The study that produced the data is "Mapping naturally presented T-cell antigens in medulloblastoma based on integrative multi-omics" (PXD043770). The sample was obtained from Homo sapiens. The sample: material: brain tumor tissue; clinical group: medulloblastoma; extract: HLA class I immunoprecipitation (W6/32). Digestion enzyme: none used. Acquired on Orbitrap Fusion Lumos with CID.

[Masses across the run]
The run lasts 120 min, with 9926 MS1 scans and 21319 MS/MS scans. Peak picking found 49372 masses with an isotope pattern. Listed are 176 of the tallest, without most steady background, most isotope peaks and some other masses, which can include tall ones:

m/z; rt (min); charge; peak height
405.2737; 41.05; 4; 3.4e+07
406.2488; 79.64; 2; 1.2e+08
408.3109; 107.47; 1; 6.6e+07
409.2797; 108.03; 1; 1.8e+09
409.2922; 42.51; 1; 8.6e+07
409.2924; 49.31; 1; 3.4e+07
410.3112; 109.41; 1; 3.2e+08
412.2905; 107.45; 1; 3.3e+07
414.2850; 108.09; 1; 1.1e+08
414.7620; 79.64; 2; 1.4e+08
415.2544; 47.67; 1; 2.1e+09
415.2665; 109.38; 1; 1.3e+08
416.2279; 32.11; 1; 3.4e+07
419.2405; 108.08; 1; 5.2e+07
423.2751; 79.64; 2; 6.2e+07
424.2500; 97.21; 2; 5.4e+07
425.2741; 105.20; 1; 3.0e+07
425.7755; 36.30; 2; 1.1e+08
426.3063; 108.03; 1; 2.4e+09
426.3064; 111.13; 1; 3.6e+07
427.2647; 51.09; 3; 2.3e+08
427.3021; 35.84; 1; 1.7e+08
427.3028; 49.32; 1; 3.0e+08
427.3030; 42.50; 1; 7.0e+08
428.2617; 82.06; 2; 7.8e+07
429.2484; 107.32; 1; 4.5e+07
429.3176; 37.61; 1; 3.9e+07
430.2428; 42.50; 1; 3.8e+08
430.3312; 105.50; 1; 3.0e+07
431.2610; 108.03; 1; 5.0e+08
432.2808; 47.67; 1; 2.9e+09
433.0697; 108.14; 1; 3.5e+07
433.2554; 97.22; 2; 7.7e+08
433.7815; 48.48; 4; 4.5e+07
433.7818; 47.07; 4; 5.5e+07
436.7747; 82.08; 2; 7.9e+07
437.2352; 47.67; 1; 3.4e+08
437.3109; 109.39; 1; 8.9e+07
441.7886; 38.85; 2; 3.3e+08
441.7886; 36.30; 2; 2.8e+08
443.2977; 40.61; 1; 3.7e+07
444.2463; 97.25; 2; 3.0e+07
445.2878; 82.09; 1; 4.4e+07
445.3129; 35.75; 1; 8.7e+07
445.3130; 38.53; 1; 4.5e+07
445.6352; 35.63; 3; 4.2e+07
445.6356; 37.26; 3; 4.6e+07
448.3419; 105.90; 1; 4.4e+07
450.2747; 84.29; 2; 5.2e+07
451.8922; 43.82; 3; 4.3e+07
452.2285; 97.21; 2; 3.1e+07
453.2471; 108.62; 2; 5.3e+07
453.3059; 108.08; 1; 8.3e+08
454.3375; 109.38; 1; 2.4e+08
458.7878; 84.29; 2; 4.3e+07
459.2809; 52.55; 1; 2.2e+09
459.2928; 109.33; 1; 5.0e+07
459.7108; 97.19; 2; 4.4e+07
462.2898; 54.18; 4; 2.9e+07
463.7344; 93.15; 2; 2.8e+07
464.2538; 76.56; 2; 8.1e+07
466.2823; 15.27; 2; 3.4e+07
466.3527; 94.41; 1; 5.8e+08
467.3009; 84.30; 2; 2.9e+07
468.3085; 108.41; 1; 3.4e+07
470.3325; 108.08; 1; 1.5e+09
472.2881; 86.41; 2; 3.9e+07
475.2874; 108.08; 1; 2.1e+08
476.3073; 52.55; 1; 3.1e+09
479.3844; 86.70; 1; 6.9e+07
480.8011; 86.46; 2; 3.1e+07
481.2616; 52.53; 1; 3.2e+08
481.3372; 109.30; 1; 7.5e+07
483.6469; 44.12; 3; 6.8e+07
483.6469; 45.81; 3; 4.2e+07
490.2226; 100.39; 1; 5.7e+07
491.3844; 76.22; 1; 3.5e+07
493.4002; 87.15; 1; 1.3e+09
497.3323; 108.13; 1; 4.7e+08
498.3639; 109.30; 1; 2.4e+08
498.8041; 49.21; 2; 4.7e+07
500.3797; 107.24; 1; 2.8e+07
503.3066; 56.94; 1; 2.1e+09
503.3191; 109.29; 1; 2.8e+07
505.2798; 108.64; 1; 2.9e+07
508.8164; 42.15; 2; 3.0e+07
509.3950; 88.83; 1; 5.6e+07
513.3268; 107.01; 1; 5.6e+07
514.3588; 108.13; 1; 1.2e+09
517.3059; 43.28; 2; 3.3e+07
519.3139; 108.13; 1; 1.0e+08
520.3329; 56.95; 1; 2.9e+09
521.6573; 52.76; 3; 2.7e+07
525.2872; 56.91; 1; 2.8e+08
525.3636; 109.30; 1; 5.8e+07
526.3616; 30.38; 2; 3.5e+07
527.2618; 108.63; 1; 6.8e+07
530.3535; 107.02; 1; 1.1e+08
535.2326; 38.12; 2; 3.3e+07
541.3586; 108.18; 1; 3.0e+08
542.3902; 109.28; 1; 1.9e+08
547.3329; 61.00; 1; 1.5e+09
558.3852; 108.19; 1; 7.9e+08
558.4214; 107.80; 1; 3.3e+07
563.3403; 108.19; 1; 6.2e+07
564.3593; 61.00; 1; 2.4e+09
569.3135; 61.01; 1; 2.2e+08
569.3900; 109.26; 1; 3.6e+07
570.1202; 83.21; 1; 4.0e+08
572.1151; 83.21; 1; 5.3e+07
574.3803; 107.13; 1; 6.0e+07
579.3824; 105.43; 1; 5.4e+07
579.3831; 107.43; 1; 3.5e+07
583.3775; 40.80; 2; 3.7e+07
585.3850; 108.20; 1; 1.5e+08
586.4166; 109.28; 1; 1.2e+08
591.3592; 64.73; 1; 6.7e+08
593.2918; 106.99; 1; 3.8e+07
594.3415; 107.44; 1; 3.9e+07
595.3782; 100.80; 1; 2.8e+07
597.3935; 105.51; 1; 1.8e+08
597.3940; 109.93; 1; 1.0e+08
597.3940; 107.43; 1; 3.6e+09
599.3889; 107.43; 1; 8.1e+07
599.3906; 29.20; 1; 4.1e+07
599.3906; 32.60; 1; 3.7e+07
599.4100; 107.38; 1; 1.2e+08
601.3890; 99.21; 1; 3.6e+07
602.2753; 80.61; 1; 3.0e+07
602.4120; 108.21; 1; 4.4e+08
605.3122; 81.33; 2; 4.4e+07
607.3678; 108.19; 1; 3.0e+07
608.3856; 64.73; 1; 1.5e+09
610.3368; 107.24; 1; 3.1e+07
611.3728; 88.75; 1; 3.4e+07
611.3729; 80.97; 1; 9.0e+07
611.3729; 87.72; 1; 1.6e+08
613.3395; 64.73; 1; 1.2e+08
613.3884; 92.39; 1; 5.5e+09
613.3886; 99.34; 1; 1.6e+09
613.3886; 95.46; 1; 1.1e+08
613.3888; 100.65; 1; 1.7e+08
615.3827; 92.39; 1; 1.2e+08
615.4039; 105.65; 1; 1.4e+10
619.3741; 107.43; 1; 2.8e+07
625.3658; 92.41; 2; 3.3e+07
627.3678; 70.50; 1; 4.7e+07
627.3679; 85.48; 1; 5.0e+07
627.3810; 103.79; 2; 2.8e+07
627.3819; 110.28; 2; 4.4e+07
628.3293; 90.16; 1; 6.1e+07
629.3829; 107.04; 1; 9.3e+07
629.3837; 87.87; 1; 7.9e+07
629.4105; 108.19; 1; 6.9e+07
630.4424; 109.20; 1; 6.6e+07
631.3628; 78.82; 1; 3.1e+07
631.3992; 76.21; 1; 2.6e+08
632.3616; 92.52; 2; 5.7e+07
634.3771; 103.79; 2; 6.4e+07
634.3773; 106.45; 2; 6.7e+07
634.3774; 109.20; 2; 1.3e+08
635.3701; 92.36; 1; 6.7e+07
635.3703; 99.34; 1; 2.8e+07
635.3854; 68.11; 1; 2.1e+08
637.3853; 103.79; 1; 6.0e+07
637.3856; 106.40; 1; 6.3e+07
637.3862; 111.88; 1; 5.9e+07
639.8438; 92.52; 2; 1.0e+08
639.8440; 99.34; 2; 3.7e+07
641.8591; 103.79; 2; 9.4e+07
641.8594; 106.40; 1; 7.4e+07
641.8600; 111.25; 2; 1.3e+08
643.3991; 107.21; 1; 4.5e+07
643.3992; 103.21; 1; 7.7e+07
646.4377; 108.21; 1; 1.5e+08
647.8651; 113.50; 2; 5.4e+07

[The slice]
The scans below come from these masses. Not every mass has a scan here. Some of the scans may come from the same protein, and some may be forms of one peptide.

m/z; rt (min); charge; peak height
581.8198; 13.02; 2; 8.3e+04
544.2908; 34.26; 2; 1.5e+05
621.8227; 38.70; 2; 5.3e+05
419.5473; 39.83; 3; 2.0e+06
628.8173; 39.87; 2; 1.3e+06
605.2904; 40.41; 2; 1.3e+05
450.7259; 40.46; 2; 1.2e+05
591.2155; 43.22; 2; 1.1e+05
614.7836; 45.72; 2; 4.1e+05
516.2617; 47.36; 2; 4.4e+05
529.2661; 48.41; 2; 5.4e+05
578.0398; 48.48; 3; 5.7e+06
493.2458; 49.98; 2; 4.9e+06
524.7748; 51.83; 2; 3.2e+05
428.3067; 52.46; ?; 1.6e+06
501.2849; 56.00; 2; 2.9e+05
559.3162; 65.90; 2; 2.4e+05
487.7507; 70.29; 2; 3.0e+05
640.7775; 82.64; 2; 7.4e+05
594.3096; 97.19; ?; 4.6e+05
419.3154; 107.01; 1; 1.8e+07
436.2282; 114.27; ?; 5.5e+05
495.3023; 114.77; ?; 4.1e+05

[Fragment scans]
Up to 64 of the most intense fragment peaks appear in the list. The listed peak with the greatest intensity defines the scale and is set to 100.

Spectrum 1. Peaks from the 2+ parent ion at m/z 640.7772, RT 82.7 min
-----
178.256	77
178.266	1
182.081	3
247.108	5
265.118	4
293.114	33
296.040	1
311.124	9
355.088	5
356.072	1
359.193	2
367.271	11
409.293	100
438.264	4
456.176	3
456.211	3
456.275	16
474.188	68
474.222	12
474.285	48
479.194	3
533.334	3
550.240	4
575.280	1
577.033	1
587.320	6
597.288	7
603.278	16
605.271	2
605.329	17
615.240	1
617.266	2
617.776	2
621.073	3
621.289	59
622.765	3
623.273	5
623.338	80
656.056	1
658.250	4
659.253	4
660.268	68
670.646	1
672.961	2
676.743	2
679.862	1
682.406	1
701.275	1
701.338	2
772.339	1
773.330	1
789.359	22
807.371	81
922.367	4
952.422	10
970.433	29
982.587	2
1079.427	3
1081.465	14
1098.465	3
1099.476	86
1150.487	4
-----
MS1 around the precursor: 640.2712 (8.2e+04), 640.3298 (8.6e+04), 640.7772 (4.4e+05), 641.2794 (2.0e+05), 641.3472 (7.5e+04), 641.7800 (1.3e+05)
Explained peaks: b9 = 1099.476; b7 = 807.371; y4 = 660.268; y3 = 474.188; b6 = 621.289; y2-H2O = 293.114; b8 = 970.433; b7-H2O = 789.359; b6-H2O = 603.278; b9-H2O = 1081.465; b5 = 474.222; b8-H2O = 952.422; y2 = 311.124; y6 = 922.367; int(WYE) = 479.194; y1 = 182.081; b5-H2O = 456.211; y3-H2O = 456.176; b4 = 359.193
Peptide call: SIGTDFWYEY
Conf.: firm
Source protein: Claudin domain-containing protein 1 (CLDND1, Q9NY35)

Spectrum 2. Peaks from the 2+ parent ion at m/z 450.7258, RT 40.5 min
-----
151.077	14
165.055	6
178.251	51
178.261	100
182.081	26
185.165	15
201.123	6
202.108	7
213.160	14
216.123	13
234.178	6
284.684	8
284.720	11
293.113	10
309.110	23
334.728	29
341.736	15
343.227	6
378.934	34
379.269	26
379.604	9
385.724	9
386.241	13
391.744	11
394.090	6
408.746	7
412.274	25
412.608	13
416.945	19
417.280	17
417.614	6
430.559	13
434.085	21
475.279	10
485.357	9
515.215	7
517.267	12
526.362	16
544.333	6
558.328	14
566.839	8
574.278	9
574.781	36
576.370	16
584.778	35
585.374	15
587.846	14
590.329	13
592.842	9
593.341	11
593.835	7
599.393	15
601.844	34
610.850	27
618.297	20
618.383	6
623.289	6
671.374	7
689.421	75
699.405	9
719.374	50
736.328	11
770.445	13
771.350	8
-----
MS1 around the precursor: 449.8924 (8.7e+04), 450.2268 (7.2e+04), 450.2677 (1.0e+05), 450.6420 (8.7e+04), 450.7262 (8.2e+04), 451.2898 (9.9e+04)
Explained peaks: b7 = 719.374; y1 = 182.081; b4 = 386.241; b6 = 590.329; y2-H2O = 293.113; y4 = 515.215
Peptide call: KSAVGFEY
Conf.: good
Source protein: Src substrate cortactin (CTTN, Q14247)

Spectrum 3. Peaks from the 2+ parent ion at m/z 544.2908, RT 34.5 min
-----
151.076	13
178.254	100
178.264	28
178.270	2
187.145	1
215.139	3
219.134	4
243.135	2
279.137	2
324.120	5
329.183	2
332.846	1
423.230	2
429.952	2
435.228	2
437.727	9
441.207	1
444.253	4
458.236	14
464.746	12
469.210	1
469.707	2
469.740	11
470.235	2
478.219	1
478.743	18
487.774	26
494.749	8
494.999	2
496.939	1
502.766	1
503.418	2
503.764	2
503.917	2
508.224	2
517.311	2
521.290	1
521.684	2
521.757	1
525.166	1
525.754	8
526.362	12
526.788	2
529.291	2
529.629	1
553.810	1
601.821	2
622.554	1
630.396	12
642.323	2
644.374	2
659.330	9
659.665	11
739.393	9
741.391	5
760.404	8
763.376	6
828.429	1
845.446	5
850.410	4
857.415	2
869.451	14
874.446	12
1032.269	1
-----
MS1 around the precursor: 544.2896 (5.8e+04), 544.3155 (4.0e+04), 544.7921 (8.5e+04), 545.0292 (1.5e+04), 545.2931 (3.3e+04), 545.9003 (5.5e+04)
Explained peaks: b8^2 = 478.743; b7 = 869.451; b8-H2O^2 = 469.740; b6 = 741.391; y7 = 845.446; y2 = 219.134; a2 = 215.139; b8-NH3^2 = 470.235; b7^2 = 435.228; y7^2 = 423.230; b5 = 642.323; b2 = 243.135; y3-H2O = 329.183; y7-NH3 = 828.429
Peptide call: LEQDRVQSL
Conf.: firm
Source protein: HBS1-like protein (HBS1L, Q9Y450)

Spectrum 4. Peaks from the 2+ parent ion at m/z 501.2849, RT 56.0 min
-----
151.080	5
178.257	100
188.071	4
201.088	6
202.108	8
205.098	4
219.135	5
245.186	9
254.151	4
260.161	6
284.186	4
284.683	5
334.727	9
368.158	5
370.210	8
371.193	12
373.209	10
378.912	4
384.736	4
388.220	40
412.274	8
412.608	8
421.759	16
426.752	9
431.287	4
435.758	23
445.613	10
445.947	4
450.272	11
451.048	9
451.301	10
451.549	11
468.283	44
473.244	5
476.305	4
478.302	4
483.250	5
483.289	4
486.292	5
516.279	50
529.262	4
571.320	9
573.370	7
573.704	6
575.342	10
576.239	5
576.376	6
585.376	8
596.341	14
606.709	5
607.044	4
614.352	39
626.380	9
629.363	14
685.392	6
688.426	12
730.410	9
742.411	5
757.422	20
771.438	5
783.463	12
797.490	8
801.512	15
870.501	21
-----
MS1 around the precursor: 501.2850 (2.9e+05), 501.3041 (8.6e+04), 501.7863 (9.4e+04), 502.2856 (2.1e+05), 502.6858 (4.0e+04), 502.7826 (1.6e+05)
Explained peaks: y4 = 516.279; b5-H2O = 468.283; y3 = 388.220; b6 = 614.352; b6-H2O = 596.341; y5 = 629.363; y3-NH3 = 371.193; b4 = 373.209; y6 = 730.410; y3-H2O = 370.210; y2 = 260.161; b7 = 742.411; b5 = 486.292; b3-H2O = 254.151
Peptide call: ASITLQQQL
Conf.: firm
Source protein: DNA topoisomerase 1 (TOP1, P11387)

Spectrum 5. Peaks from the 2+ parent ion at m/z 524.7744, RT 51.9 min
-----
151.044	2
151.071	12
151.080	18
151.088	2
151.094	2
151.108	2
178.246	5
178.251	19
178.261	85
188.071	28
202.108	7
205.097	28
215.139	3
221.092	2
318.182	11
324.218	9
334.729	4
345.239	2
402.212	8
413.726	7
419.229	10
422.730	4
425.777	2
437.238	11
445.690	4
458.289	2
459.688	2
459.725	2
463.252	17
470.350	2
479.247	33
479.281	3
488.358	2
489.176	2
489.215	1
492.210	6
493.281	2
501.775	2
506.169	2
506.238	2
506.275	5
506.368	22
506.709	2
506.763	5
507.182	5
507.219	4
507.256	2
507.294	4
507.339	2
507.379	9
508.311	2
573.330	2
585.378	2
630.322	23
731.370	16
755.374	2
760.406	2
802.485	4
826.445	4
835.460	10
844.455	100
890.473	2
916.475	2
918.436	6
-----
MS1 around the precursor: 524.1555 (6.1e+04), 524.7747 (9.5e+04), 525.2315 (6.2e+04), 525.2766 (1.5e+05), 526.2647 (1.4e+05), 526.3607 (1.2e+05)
Explained peaks: b8 = 844.455; y1 = 205.097; b6 = 630.322; b7 = 731.370; y2 = 318.182; y3 = 419.229; b8-H2O^2 = 413.726; b8^2 = 422.730; b8-H2O = 826.445; y7 = 890.473
Peptide call: SADRTVTLW
Conf.: good
Source protein: WD repeat-containing protein 47 (WDR47, O94967)

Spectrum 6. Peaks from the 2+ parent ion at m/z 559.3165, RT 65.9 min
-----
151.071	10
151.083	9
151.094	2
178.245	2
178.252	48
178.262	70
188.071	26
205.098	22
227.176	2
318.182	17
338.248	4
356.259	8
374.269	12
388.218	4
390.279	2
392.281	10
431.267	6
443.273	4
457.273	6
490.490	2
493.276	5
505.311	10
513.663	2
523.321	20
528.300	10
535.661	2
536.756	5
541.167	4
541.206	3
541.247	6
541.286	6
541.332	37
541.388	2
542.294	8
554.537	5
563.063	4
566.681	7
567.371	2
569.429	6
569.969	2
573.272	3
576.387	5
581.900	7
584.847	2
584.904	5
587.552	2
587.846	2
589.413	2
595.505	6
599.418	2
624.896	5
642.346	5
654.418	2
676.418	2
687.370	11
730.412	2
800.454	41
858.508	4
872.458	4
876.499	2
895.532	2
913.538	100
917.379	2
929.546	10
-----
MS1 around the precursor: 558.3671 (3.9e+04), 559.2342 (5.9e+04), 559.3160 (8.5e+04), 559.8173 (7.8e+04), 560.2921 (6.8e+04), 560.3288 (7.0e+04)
Explained peaks: b9 = 913.538; b8 = 800.454; y1 = 205.098; y2 = 318.182; b7 = 687.370; y8 = 929.546; b9^2 = 457.273; y3 = 431.267; b4 = 388.218; y7 = 858.508; b9-H2O = 895.532; y6 = 730.412
Peptide call: TSAKEGLLLW
Conf.: firm
Source protein: Alpha-actinin-4 (ACTN4, O43707) (or a close relative)

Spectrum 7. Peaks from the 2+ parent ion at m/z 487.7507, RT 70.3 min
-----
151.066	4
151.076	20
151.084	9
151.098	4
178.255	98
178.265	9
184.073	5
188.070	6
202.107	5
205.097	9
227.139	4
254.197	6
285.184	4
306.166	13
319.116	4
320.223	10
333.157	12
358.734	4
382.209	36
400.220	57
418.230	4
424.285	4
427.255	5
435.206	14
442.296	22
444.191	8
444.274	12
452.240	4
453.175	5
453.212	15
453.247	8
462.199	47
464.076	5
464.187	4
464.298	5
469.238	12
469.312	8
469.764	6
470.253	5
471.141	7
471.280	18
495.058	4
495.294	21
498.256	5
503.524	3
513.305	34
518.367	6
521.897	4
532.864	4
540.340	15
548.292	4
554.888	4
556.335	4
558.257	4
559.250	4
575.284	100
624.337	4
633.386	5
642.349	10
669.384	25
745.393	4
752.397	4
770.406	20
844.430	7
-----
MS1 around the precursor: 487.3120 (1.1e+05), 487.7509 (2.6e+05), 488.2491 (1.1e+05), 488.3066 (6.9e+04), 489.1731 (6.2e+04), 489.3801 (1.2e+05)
Explained peaks: y4 = 575.284; b5 = 400.220; y3 = 462.199; b5-H2O = 382.209; b6 = 513.305; b6-H2O = 495.294; b8 = 770.406; y2 = 333.157; b7 = 642.349; y1 = 205.097; y3-H2O = 444.191; y4-NH3 = 558.257; b8-H2O = 752.397; y6 = 745.393; b7-H2O = 624.337
Peptide call: GTAGLLEQW
Conf.: firm
Source protein: Abasic site processing protein HMCES (HMCES, Q96FZ2)

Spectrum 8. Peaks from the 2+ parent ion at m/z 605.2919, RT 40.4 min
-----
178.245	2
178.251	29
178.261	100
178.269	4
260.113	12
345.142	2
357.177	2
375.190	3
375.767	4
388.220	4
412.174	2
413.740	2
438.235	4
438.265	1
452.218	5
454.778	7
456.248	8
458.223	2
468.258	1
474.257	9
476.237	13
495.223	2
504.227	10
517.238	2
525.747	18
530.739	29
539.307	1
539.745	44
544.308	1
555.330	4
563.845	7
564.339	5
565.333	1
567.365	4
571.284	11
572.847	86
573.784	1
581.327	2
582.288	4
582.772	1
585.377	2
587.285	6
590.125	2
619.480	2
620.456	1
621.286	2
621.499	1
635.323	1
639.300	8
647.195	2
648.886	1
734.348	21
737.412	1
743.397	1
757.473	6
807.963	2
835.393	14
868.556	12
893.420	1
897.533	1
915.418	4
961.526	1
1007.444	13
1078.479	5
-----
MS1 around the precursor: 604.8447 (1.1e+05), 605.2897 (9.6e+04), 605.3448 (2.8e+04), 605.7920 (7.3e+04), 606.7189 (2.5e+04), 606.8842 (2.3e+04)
Explained peaks: b10^2 = 539.745; b10-H2O^2 = 530.739; b6 = 734.348; b7 = 835.393; b9 = 1007.444; y5 = 476.237; b5 = 571.284; b9^2 = 504.227; y6 = 639.300; b10 = 1078.479; y4 = 375.190; b9-H2O^2 = 495.223; y5-H2O = 458.223; y6-H2O = 621.286; int(TGDA) = 345.142; y4-H2O = 357.177
Peptide call: AERDVYTGDAL
Conf.: firm
Source protein: Proteasome subunit beta type-1 (PSMB1, P20618)

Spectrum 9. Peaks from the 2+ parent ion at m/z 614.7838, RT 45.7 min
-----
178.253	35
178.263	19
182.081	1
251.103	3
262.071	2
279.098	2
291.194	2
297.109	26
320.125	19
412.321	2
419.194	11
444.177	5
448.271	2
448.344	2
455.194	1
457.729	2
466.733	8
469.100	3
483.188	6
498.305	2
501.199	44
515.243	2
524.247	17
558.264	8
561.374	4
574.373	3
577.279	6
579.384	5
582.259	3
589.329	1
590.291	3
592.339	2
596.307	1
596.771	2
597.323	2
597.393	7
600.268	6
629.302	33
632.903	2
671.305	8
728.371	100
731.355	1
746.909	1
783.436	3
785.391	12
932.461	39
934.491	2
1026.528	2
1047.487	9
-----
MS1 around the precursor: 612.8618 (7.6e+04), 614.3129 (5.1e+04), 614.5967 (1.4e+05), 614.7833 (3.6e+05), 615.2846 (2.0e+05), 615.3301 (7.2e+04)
Explained peaks: b7 = 728.371; y4 = 501.199; b9 = 932.461; b6 = 629.302; y2 = 297.109; int(GFD) = 320.125; b10^2 = 524.247; b8 = 785.391; int(VGFD) = 419.194; b10 = 1047.487; b5 = 558.264; b9^2 = 466.733; y6 = 671.305; y4-H2O = 483.188; y5 = 600.268; y3 = 444.177; y5-H2O = 582.259; b10-H2O^2 = 515.243; y2-H2O = 279.098; b9-H2O^2 = 457.729; y1 = 182.081
Peptide call: RQDSAAVGFDY
Conf.: firm
Source protein: Src substrate cortactin (CTTN, Q14247)

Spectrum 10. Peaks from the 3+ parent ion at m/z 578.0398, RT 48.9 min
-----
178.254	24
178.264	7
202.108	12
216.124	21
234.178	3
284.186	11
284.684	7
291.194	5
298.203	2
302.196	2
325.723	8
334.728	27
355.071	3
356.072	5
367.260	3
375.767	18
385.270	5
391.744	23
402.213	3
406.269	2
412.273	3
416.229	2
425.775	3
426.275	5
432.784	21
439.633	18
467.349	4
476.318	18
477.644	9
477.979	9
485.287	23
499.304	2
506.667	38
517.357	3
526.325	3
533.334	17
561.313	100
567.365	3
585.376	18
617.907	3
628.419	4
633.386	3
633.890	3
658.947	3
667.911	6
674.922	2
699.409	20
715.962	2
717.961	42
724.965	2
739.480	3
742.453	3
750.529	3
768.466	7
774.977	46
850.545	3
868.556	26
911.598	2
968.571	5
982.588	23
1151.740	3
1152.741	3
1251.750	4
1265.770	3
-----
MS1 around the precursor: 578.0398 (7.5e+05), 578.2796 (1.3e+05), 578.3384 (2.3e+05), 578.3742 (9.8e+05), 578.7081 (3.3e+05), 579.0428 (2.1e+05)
Explained peaks: y14^2 = 717.961; y9 = 868.556; b8^2 = 432.784; b5-H2O = 476.318; b6^2 = 325.723; b12^2 = 617.907; y9-H2O = 850.545; b11^2 = 567.365
Peptide call: LLAPVRLTGLVTVLGPL
Conf.: tentative
Source protein: WD repeat-containing protein 97 (WDR97, A6NE52), if the peptide is right

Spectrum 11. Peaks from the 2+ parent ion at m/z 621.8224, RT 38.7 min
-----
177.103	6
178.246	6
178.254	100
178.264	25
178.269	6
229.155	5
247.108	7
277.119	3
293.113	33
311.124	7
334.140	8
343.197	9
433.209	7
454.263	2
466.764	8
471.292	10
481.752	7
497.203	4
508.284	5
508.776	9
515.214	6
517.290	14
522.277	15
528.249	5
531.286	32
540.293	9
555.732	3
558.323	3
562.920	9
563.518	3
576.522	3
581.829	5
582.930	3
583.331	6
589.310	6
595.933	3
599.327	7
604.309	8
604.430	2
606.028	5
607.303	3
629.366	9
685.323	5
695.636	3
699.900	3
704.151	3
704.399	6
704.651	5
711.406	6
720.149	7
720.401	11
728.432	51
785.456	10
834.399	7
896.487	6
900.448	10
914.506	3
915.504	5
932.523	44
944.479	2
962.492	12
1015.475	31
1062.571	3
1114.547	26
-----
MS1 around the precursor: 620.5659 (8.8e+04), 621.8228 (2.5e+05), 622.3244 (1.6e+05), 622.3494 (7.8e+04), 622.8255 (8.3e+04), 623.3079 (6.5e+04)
Against scan 2, the neutral mass is about 342.19 Da heavier. Shared peaks include scan 2's y4. Moved by the same mass: that scan's b4 to 728.432 (b7 here), b6 to 932.523 (b9 here).
Explained peaks: b7 = 728.432; b9 = 932.523; y2-H2O = 293.113; b10^2 = 531.286; y9 = 1015.475; y10 = 1114.547; b10-H2O^2 = 522.277; b8 = 785.456; y8 = 900.448; b4 = 471.292; b6 = 629.366; b3 = 343.197; int(GFE) = 334.140; b9^2 = 466.764; y2 = 311.124; int(VGFE) = 433.209; b7-NH3 = 711.406; y4 = 515.214; b9-NH3 = 915.504; y6 = 685.323; y4-H2O = 497.203; int(FE) = 277.119; b9-H2O = 914.506; b5 = 558.323; b4-NH3 = 454.263
Peptide call: KVDKSAVGFEY
Conf.: firm
Source protein: Src substrate cortactin (CTTN, Q14247)

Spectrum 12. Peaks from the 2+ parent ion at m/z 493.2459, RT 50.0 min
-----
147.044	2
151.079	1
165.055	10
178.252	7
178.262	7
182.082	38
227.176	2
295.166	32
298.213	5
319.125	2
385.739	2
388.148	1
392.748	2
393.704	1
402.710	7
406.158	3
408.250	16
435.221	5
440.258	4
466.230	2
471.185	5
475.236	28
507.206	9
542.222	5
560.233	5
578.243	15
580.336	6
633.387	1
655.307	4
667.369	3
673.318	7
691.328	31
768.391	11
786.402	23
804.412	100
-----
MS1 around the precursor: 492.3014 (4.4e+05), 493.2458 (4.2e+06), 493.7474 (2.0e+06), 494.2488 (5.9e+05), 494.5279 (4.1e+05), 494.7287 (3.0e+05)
Explained peaks: b9 = 804.412; y1 = 182.082; y2 = 295.166; b8 = 691.328; b9-H2O = 786.402; y3 = 408.250; b7 = 578.243; b6 = 507.206; b8-H2O = 673.318; y5 = 580.336; int(ALL) = 298.213; b7-H2O = 560.233; b5 = 406.158; y6 = 667.369; int(LL) = 227.176; b4 = 319.125; b5-H2O = 388.148
Peptide call: SSGSSTALLY
Conf.: firm
Source protein: Transcription intermediary factor 1-alpha (TRIM24, O15164)

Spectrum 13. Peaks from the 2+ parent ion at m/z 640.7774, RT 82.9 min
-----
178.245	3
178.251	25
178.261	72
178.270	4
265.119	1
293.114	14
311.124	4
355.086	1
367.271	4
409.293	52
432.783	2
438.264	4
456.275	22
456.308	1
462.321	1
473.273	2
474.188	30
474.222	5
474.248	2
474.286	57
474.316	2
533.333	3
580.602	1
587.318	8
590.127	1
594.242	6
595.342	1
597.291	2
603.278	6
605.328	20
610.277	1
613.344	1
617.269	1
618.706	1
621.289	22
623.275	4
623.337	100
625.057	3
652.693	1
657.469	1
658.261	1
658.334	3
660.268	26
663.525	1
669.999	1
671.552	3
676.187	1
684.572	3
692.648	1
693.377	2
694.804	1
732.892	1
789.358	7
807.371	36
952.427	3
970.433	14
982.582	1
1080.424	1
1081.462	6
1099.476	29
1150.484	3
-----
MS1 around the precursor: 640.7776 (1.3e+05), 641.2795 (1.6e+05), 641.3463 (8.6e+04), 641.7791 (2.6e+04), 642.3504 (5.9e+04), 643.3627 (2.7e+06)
Same precursor as scan 1 and at about the same time. Shared peaks include scan 1's b5, b6, b7, b8, b9, y2, y3 and y4.
Explained peaks: b7 = 807.371; y3 = 474.188; b9 = 1099.476; y4 = 660.268; b6 = 621.289; b8 = 970.433; y2-H2O = 293.114; b7-H2O = 789.358; b9-H2O = 1081.462; b6-H2O = 603.278; b5 = 474.222; y2 = 311.124; b8-H2O = 952.427; y8 = 1080.424
Peptide call: SIGTDFWYEY
Conf.: firm
Source protein: Claudin domain-containing protein 1 (CLDND1, Q9NY35)

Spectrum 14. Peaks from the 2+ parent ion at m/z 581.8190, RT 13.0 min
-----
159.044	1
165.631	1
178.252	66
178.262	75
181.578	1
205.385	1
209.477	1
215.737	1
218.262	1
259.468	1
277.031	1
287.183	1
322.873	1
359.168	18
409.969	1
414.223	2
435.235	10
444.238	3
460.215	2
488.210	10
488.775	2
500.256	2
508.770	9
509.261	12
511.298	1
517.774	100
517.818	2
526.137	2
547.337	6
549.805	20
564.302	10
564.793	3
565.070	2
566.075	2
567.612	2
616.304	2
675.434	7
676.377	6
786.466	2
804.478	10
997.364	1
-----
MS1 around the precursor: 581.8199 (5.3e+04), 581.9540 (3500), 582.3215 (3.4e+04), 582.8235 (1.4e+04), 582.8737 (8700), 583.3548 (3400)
Explained peaks: b3 = 359.168; y6 = 804.478; b4 = 488.210; b7^2 = 435.235; b8^2 = 508.770; y5 = 675.434; y4 = 547.337; b5 = 616.304; b8-NH3^2 = 500.256; a4 = 460.215; y6-H2O = 786.466
Peptide call: RSDEKPRFK
Conf.: firm
Source protein: Dual specificity calcium/calmodulin-dependent 3',5'-cyclic nucleotide phosphodiesterase 1C (PDE1C, Q14123)

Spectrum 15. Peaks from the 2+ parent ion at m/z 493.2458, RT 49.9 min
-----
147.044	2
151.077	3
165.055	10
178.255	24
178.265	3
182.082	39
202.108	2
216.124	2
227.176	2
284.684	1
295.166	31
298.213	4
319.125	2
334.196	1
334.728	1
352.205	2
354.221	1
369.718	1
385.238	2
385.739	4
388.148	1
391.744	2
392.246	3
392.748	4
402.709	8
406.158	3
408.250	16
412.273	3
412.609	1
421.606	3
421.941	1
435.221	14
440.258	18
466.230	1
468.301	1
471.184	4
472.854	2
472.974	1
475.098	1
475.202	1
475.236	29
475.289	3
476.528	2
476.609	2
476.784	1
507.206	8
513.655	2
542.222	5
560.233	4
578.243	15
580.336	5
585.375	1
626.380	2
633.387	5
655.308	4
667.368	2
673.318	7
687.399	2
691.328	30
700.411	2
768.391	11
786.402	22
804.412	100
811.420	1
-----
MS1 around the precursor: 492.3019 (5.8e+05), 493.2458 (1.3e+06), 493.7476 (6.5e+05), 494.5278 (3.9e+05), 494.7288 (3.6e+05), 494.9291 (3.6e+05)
The same precursor as scan 12 and at about the same time. Shared peaks include scan 12's b7, b8, b9, y1, y2, y3, y5 and y6.
Explained peaks: b9 = 804.412; y1 = 182.082; y2 = 295.166; b8 = 691.328; b9-H2O = 786.402; y3 = 408.250; b7 = 578.243; b6 = 507.206; b8-H2O = 673.318; y5 = 580.336; b7-H2O = 560.233; int(ALL) = 298.213; b5 = 406.158; y6 = 667.368; int(LL) = 227.176; b4 = 319.125; b5-H2O = 388.148; y8 = 811.420
Peptide call: SSGSSTALLY
Conf.: firm
Source protein: Transcription intermediary factor 1-alpha (TRIM24, O15164)

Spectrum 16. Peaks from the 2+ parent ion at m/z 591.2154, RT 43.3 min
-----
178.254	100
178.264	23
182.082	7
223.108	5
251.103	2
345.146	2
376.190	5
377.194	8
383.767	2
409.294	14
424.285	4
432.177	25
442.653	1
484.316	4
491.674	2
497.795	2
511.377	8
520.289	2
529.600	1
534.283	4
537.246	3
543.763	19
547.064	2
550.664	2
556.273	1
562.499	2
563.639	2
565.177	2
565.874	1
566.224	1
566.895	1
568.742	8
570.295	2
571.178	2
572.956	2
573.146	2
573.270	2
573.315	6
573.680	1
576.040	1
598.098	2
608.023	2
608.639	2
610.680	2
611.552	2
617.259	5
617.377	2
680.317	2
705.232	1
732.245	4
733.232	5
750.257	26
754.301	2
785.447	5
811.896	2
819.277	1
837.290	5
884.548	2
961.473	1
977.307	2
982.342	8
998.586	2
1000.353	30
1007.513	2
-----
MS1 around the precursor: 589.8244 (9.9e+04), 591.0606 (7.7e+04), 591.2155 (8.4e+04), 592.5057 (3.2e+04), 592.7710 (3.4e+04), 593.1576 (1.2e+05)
Explained peaks: b9 = 1000.353; b7 = 750.257; y3 = 432.177; b9-H2O = 982.342; y1 = 182.082; b7-NH3 = 733.232; b8 = 837.290; b7-H2O = 732.245; y2 = 345.146; b8-H2O = 819.277
Peptide call: CENMNGTSYY
Conf.: good
Source protein: Transcription factor SOX-30 (SOX30, O94993)

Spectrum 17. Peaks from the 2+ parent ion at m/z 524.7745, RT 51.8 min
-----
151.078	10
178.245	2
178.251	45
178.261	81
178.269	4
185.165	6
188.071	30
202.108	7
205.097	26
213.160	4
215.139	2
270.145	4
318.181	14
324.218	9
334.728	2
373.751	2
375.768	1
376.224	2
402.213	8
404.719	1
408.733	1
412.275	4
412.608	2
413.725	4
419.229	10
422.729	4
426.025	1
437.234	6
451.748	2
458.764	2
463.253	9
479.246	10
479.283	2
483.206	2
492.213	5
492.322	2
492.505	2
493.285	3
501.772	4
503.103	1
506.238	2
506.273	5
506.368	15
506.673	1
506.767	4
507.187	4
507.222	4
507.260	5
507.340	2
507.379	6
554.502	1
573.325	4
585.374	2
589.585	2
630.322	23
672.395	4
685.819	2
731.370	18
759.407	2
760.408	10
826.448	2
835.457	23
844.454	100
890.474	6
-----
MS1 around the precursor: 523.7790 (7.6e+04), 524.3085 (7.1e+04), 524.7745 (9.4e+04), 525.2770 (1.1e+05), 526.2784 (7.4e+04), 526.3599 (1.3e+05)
The same precursor as scan 5 and at about the same time. Shared peaks include that scan's b6, b7, b8, b8^2, y1, y2, y3 and y7.
Explained peaks: b8 = 844.454; y1 = 205.097; b6 = 630.322; b7 = 731.370; y2 = 318.181; y3 = 419.229; y7 = 890.474; b8-H2O^2 = 413.725; b8^2 = 422.729; b8-H2O = 826.448
Peptide call: SADRTVTLW
Conf.: firm
Source protein: WD repeat-containing protein 47 (WDR47, O94967)

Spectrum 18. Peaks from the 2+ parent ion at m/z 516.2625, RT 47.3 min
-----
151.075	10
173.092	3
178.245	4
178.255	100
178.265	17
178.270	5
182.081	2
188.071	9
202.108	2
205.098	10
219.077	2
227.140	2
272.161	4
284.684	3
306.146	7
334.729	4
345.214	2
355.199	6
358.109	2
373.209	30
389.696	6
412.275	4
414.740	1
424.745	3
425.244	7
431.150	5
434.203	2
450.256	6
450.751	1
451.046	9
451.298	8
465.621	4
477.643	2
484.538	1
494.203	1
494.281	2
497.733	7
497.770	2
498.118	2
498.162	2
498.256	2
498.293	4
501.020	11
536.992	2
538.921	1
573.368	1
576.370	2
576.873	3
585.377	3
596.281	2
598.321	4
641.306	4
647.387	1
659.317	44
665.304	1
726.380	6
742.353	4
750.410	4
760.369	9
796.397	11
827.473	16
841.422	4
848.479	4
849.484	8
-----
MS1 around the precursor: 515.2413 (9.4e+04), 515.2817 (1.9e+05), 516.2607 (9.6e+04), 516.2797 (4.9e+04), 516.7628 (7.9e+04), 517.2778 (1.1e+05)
Explained peaks: y5 = 659.317; b4 = 373.209; y1 = 205.098; y6 = 760.369; y2 = 306.146; b4-H2O = 355.199; b7 = 726.380; b6 = 598.321; b3 = 272.161; y6-H2O = 742.353; y7-H2O = 841.422; y5-H2O = 641.306; b2 = 173.092; y3 = 434.203; a4 = 345.214
Peptide call: TAVTPQQTW
Conf.: firm
Source protein: Protein ARK2N (ARK2N, Q96B23)

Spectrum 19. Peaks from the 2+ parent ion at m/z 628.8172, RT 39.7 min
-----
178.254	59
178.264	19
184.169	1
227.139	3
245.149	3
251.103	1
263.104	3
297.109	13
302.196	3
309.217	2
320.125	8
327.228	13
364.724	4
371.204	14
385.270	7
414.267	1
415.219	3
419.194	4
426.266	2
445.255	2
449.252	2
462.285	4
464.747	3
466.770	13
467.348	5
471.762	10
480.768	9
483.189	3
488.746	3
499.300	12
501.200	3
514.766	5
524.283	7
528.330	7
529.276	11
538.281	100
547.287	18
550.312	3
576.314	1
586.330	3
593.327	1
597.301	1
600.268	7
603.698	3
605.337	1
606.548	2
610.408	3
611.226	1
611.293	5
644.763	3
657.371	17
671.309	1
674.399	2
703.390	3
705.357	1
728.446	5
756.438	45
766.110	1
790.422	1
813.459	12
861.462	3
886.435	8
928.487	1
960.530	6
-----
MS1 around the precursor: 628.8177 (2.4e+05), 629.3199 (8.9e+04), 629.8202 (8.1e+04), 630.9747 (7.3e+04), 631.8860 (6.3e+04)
Explained peaks: b10^2 = 538.281; b7 = 756.438; b6 = 657.371; b3 = 371.204; y2 = 297.109; b8 = 813.459; b4 = 499.300; b10-H2O^2 = 529.276; b9-H2O^2 = 471.762; b9^2 = 480.768; y8 = 886.435; int(GFD) = 320.125; y5 = 600.268; b9 = 960.530; a7 = 728.446; int(VGFD) = 419.194; y4-H2O = 483.189; y4 = 501.200; int(FD) = 263.104; b5 = 586.330; y6 = 671.309
Peptide call: RVDKSAVGFDY
Conf.: firm
Source protein: Src substrate cortactin (CTTN, Q14247)

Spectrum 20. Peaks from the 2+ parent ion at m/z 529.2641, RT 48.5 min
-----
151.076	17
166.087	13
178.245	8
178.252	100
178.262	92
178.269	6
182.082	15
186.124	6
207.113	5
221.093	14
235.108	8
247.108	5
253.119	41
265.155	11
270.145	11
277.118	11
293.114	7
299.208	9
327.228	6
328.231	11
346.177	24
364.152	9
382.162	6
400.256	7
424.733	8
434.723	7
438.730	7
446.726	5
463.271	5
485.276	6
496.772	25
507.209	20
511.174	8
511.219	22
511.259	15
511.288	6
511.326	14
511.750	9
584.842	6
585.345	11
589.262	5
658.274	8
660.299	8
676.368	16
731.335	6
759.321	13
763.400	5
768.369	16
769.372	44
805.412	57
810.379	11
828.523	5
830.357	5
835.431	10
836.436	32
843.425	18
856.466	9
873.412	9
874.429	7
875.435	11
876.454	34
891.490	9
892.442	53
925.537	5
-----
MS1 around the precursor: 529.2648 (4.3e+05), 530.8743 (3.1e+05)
Explained peaks: b7 = 805.412; b8 = 892.442; y2 = 253.119; y4-H2O = 511.219; int(TEFE) = 507.209; b6 = 676.368; y6 = 759.321; y1 = 166.087; b5^2 = 265.155; y3-H2O = 364.152; b3 = 299.208; y2-H2O = 235.108; y5 = 658.274; b4 = 400.256; b8-H2O = 874.429; b5-H2O = 511.288; y3 = 382.162; b8^2 = 446.726; y7 = 830.357
Peptide call: KVATEFESF
Conf.: firm
Source protein: Caspase-3 (CASP3, P42574)

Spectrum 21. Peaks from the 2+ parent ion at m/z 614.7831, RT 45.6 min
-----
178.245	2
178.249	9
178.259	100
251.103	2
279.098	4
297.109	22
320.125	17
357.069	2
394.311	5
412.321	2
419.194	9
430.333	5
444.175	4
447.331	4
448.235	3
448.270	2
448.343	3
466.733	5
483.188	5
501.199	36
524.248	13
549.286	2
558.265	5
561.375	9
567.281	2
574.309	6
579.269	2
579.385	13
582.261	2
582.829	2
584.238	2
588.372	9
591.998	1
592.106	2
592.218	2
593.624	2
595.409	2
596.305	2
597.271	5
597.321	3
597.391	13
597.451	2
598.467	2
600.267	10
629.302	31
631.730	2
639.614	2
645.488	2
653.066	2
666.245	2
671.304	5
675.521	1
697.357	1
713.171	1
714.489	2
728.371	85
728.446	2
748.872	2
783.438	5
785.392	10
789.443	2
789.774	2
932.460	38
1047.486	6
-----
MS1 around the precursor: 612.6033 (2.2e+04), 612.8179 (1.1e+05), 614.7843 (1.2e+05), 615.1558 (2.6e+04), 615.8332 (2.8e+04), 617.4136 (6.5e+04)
The same precursor as scan 9 and at about the same time. The peaks in common include that scan's b9^2, b10, b10^2, y2, y3, y4, y5 and y6.
Explained peaks: b7 = 728.371; b9 = 932.460; y4 = 501.199; b6 = 629.302; y2 = 297.109; int(GFD) = 320.125; b10^2 = 524.248; b8 = 785.392; y5 = 600.267; int(VGFD) = 419.194; b10 = 1047.486; b9^2 = 466.733; y6 = 671.304; b5 = 558.265; y4-H2O = 483.188; y2-H2O = 279.098; y3 = 444.175; y5-H2O = 582.261
Peptide call: RQDSAAVGFDY
Conf.: firm
Source protein: Src substrate cortactin (CTTN, Q14247)

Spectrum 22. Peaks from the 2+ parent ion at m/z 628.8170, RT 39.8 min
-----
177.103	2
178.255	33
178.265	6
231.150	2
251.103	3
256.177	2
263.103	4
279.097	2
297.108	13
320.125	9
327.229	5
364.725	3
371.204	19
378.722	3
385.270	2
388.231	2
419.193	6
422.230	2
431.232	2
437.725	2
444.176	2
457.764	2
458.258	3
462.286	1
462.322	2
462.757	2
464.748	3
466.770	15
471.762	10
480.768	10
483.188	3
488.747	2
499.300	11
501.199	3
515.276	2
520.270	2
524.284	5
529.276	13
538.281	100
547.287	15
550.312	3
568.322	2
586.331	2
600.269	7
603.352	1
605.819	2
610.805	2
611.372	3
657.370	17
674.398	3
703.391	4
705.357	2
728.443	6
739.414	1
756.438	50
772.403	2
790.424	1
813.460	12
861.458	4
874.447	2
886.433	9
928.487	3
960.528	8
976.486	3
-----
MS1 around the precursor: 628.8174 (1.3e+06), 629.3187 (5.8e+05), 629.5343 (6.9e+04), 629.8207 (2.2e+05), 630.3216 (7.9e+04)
The same precursor as scan 19 and at about the same time. Recurring here: that scan's b8, b9, b9^2, b10^2, y2, y4, y5 and y8.
Explained peaks: b10^2 = 538.281; b7 = 756.438; b3 = 371.204; b6 = 657.370; b10-H2O^2 = 529.276; y2 = 297.108; b8 = 813.460; b4 = 499.300; b9^2 = 480.768; b9-H2O^2 = 471.762; int(GFD) = 320.125; y8 = 886.433; b9 = 960.528; y5 = 600.269; int(VGFD) = 419.193; a7 = 728.443; int(FD) = 263.103; y4-H2O = 483.188; y4 = 501.199; b7^2 = 378.722; y2-H2O = 279.097; b5 = 586.331; y3 = 444.176; b5-H2O = 568.322; b2 = 256.177; b7-NH3 = 739.414
Peptide call: RVDKSAVGFDY
Conf.: firm
Source protein: Src substrate cortactin (CTTN, Q14247)

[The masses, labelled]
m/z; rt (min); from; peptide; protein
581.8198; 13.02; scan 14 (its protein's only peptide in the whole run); RSDEKPRFK; PDE1C (rests on one peptide)
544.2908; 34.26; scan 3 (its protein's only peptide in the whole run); LEQDRVQSL; HBS1L (rests on one peptide)
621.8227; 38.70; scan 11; KVDKSAVGFEY; CTTN
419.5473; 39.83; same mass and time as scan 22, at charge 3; RVDKSAVGFDY; CTTN
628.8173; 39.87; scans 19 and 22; RVDKSAVGFDY; CTTN
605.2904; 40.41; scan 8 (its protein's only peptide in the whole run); AERDVYTGDAL; PSMB1 (rests on one peptide)
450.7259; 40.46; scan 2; KSAVGFEY; CTTN
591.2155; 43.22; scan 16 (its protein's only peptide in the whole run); CENMNGTSYY; SOX30 (rests on one peptide)
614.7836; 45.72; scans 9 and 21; RQDSAAVGFDY; CTTN
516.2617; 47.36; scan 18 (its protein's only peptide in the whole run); TAVTPQQTW; ARK2N (rests on one peptide)
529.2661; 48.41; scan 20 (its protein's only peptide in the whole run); KVATEFESF; CASP3 (rests on one peptide)
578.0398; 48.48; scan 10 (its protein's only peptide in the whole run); LLAPVRLTGLVTVLGPL (only a guess); WDR97, if the peptide is right (rests on one peptide)
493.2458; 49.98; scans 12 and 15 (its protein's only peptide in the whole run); SSGSSTALLY; TRIM24 (rests on one peptide)
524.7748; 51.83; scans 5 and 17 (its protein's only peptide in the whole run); SADRTVTLW; WDR47 (rests on one peptide)
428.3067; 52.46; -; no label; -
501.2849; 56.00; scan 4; ASITLQQQL; TOP1
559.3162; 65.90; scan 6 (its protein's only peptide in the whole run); TSAKEGLLLW; ACTN4 (or a close relative) (rests on one peptide)
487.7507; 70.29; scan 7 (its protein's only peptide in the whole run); GTAGLLEQW; HMCES (rests on one peptide)
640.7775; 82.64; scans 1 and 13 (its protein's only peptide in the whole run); SIGTDFWYEY; CLDND1 (rests on one peptide)
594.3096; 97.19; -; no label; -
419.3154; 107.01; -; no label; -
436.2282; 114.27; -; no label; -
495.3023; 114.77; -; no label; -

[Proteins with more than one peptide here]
- Scans 2, 9, 11, 19, 21 and 22: 4 peptides of Src substrate cortactin (CTTN, Q14247). These scans cover residues 168-178, 205-215 and 279-289 of its 550 residues.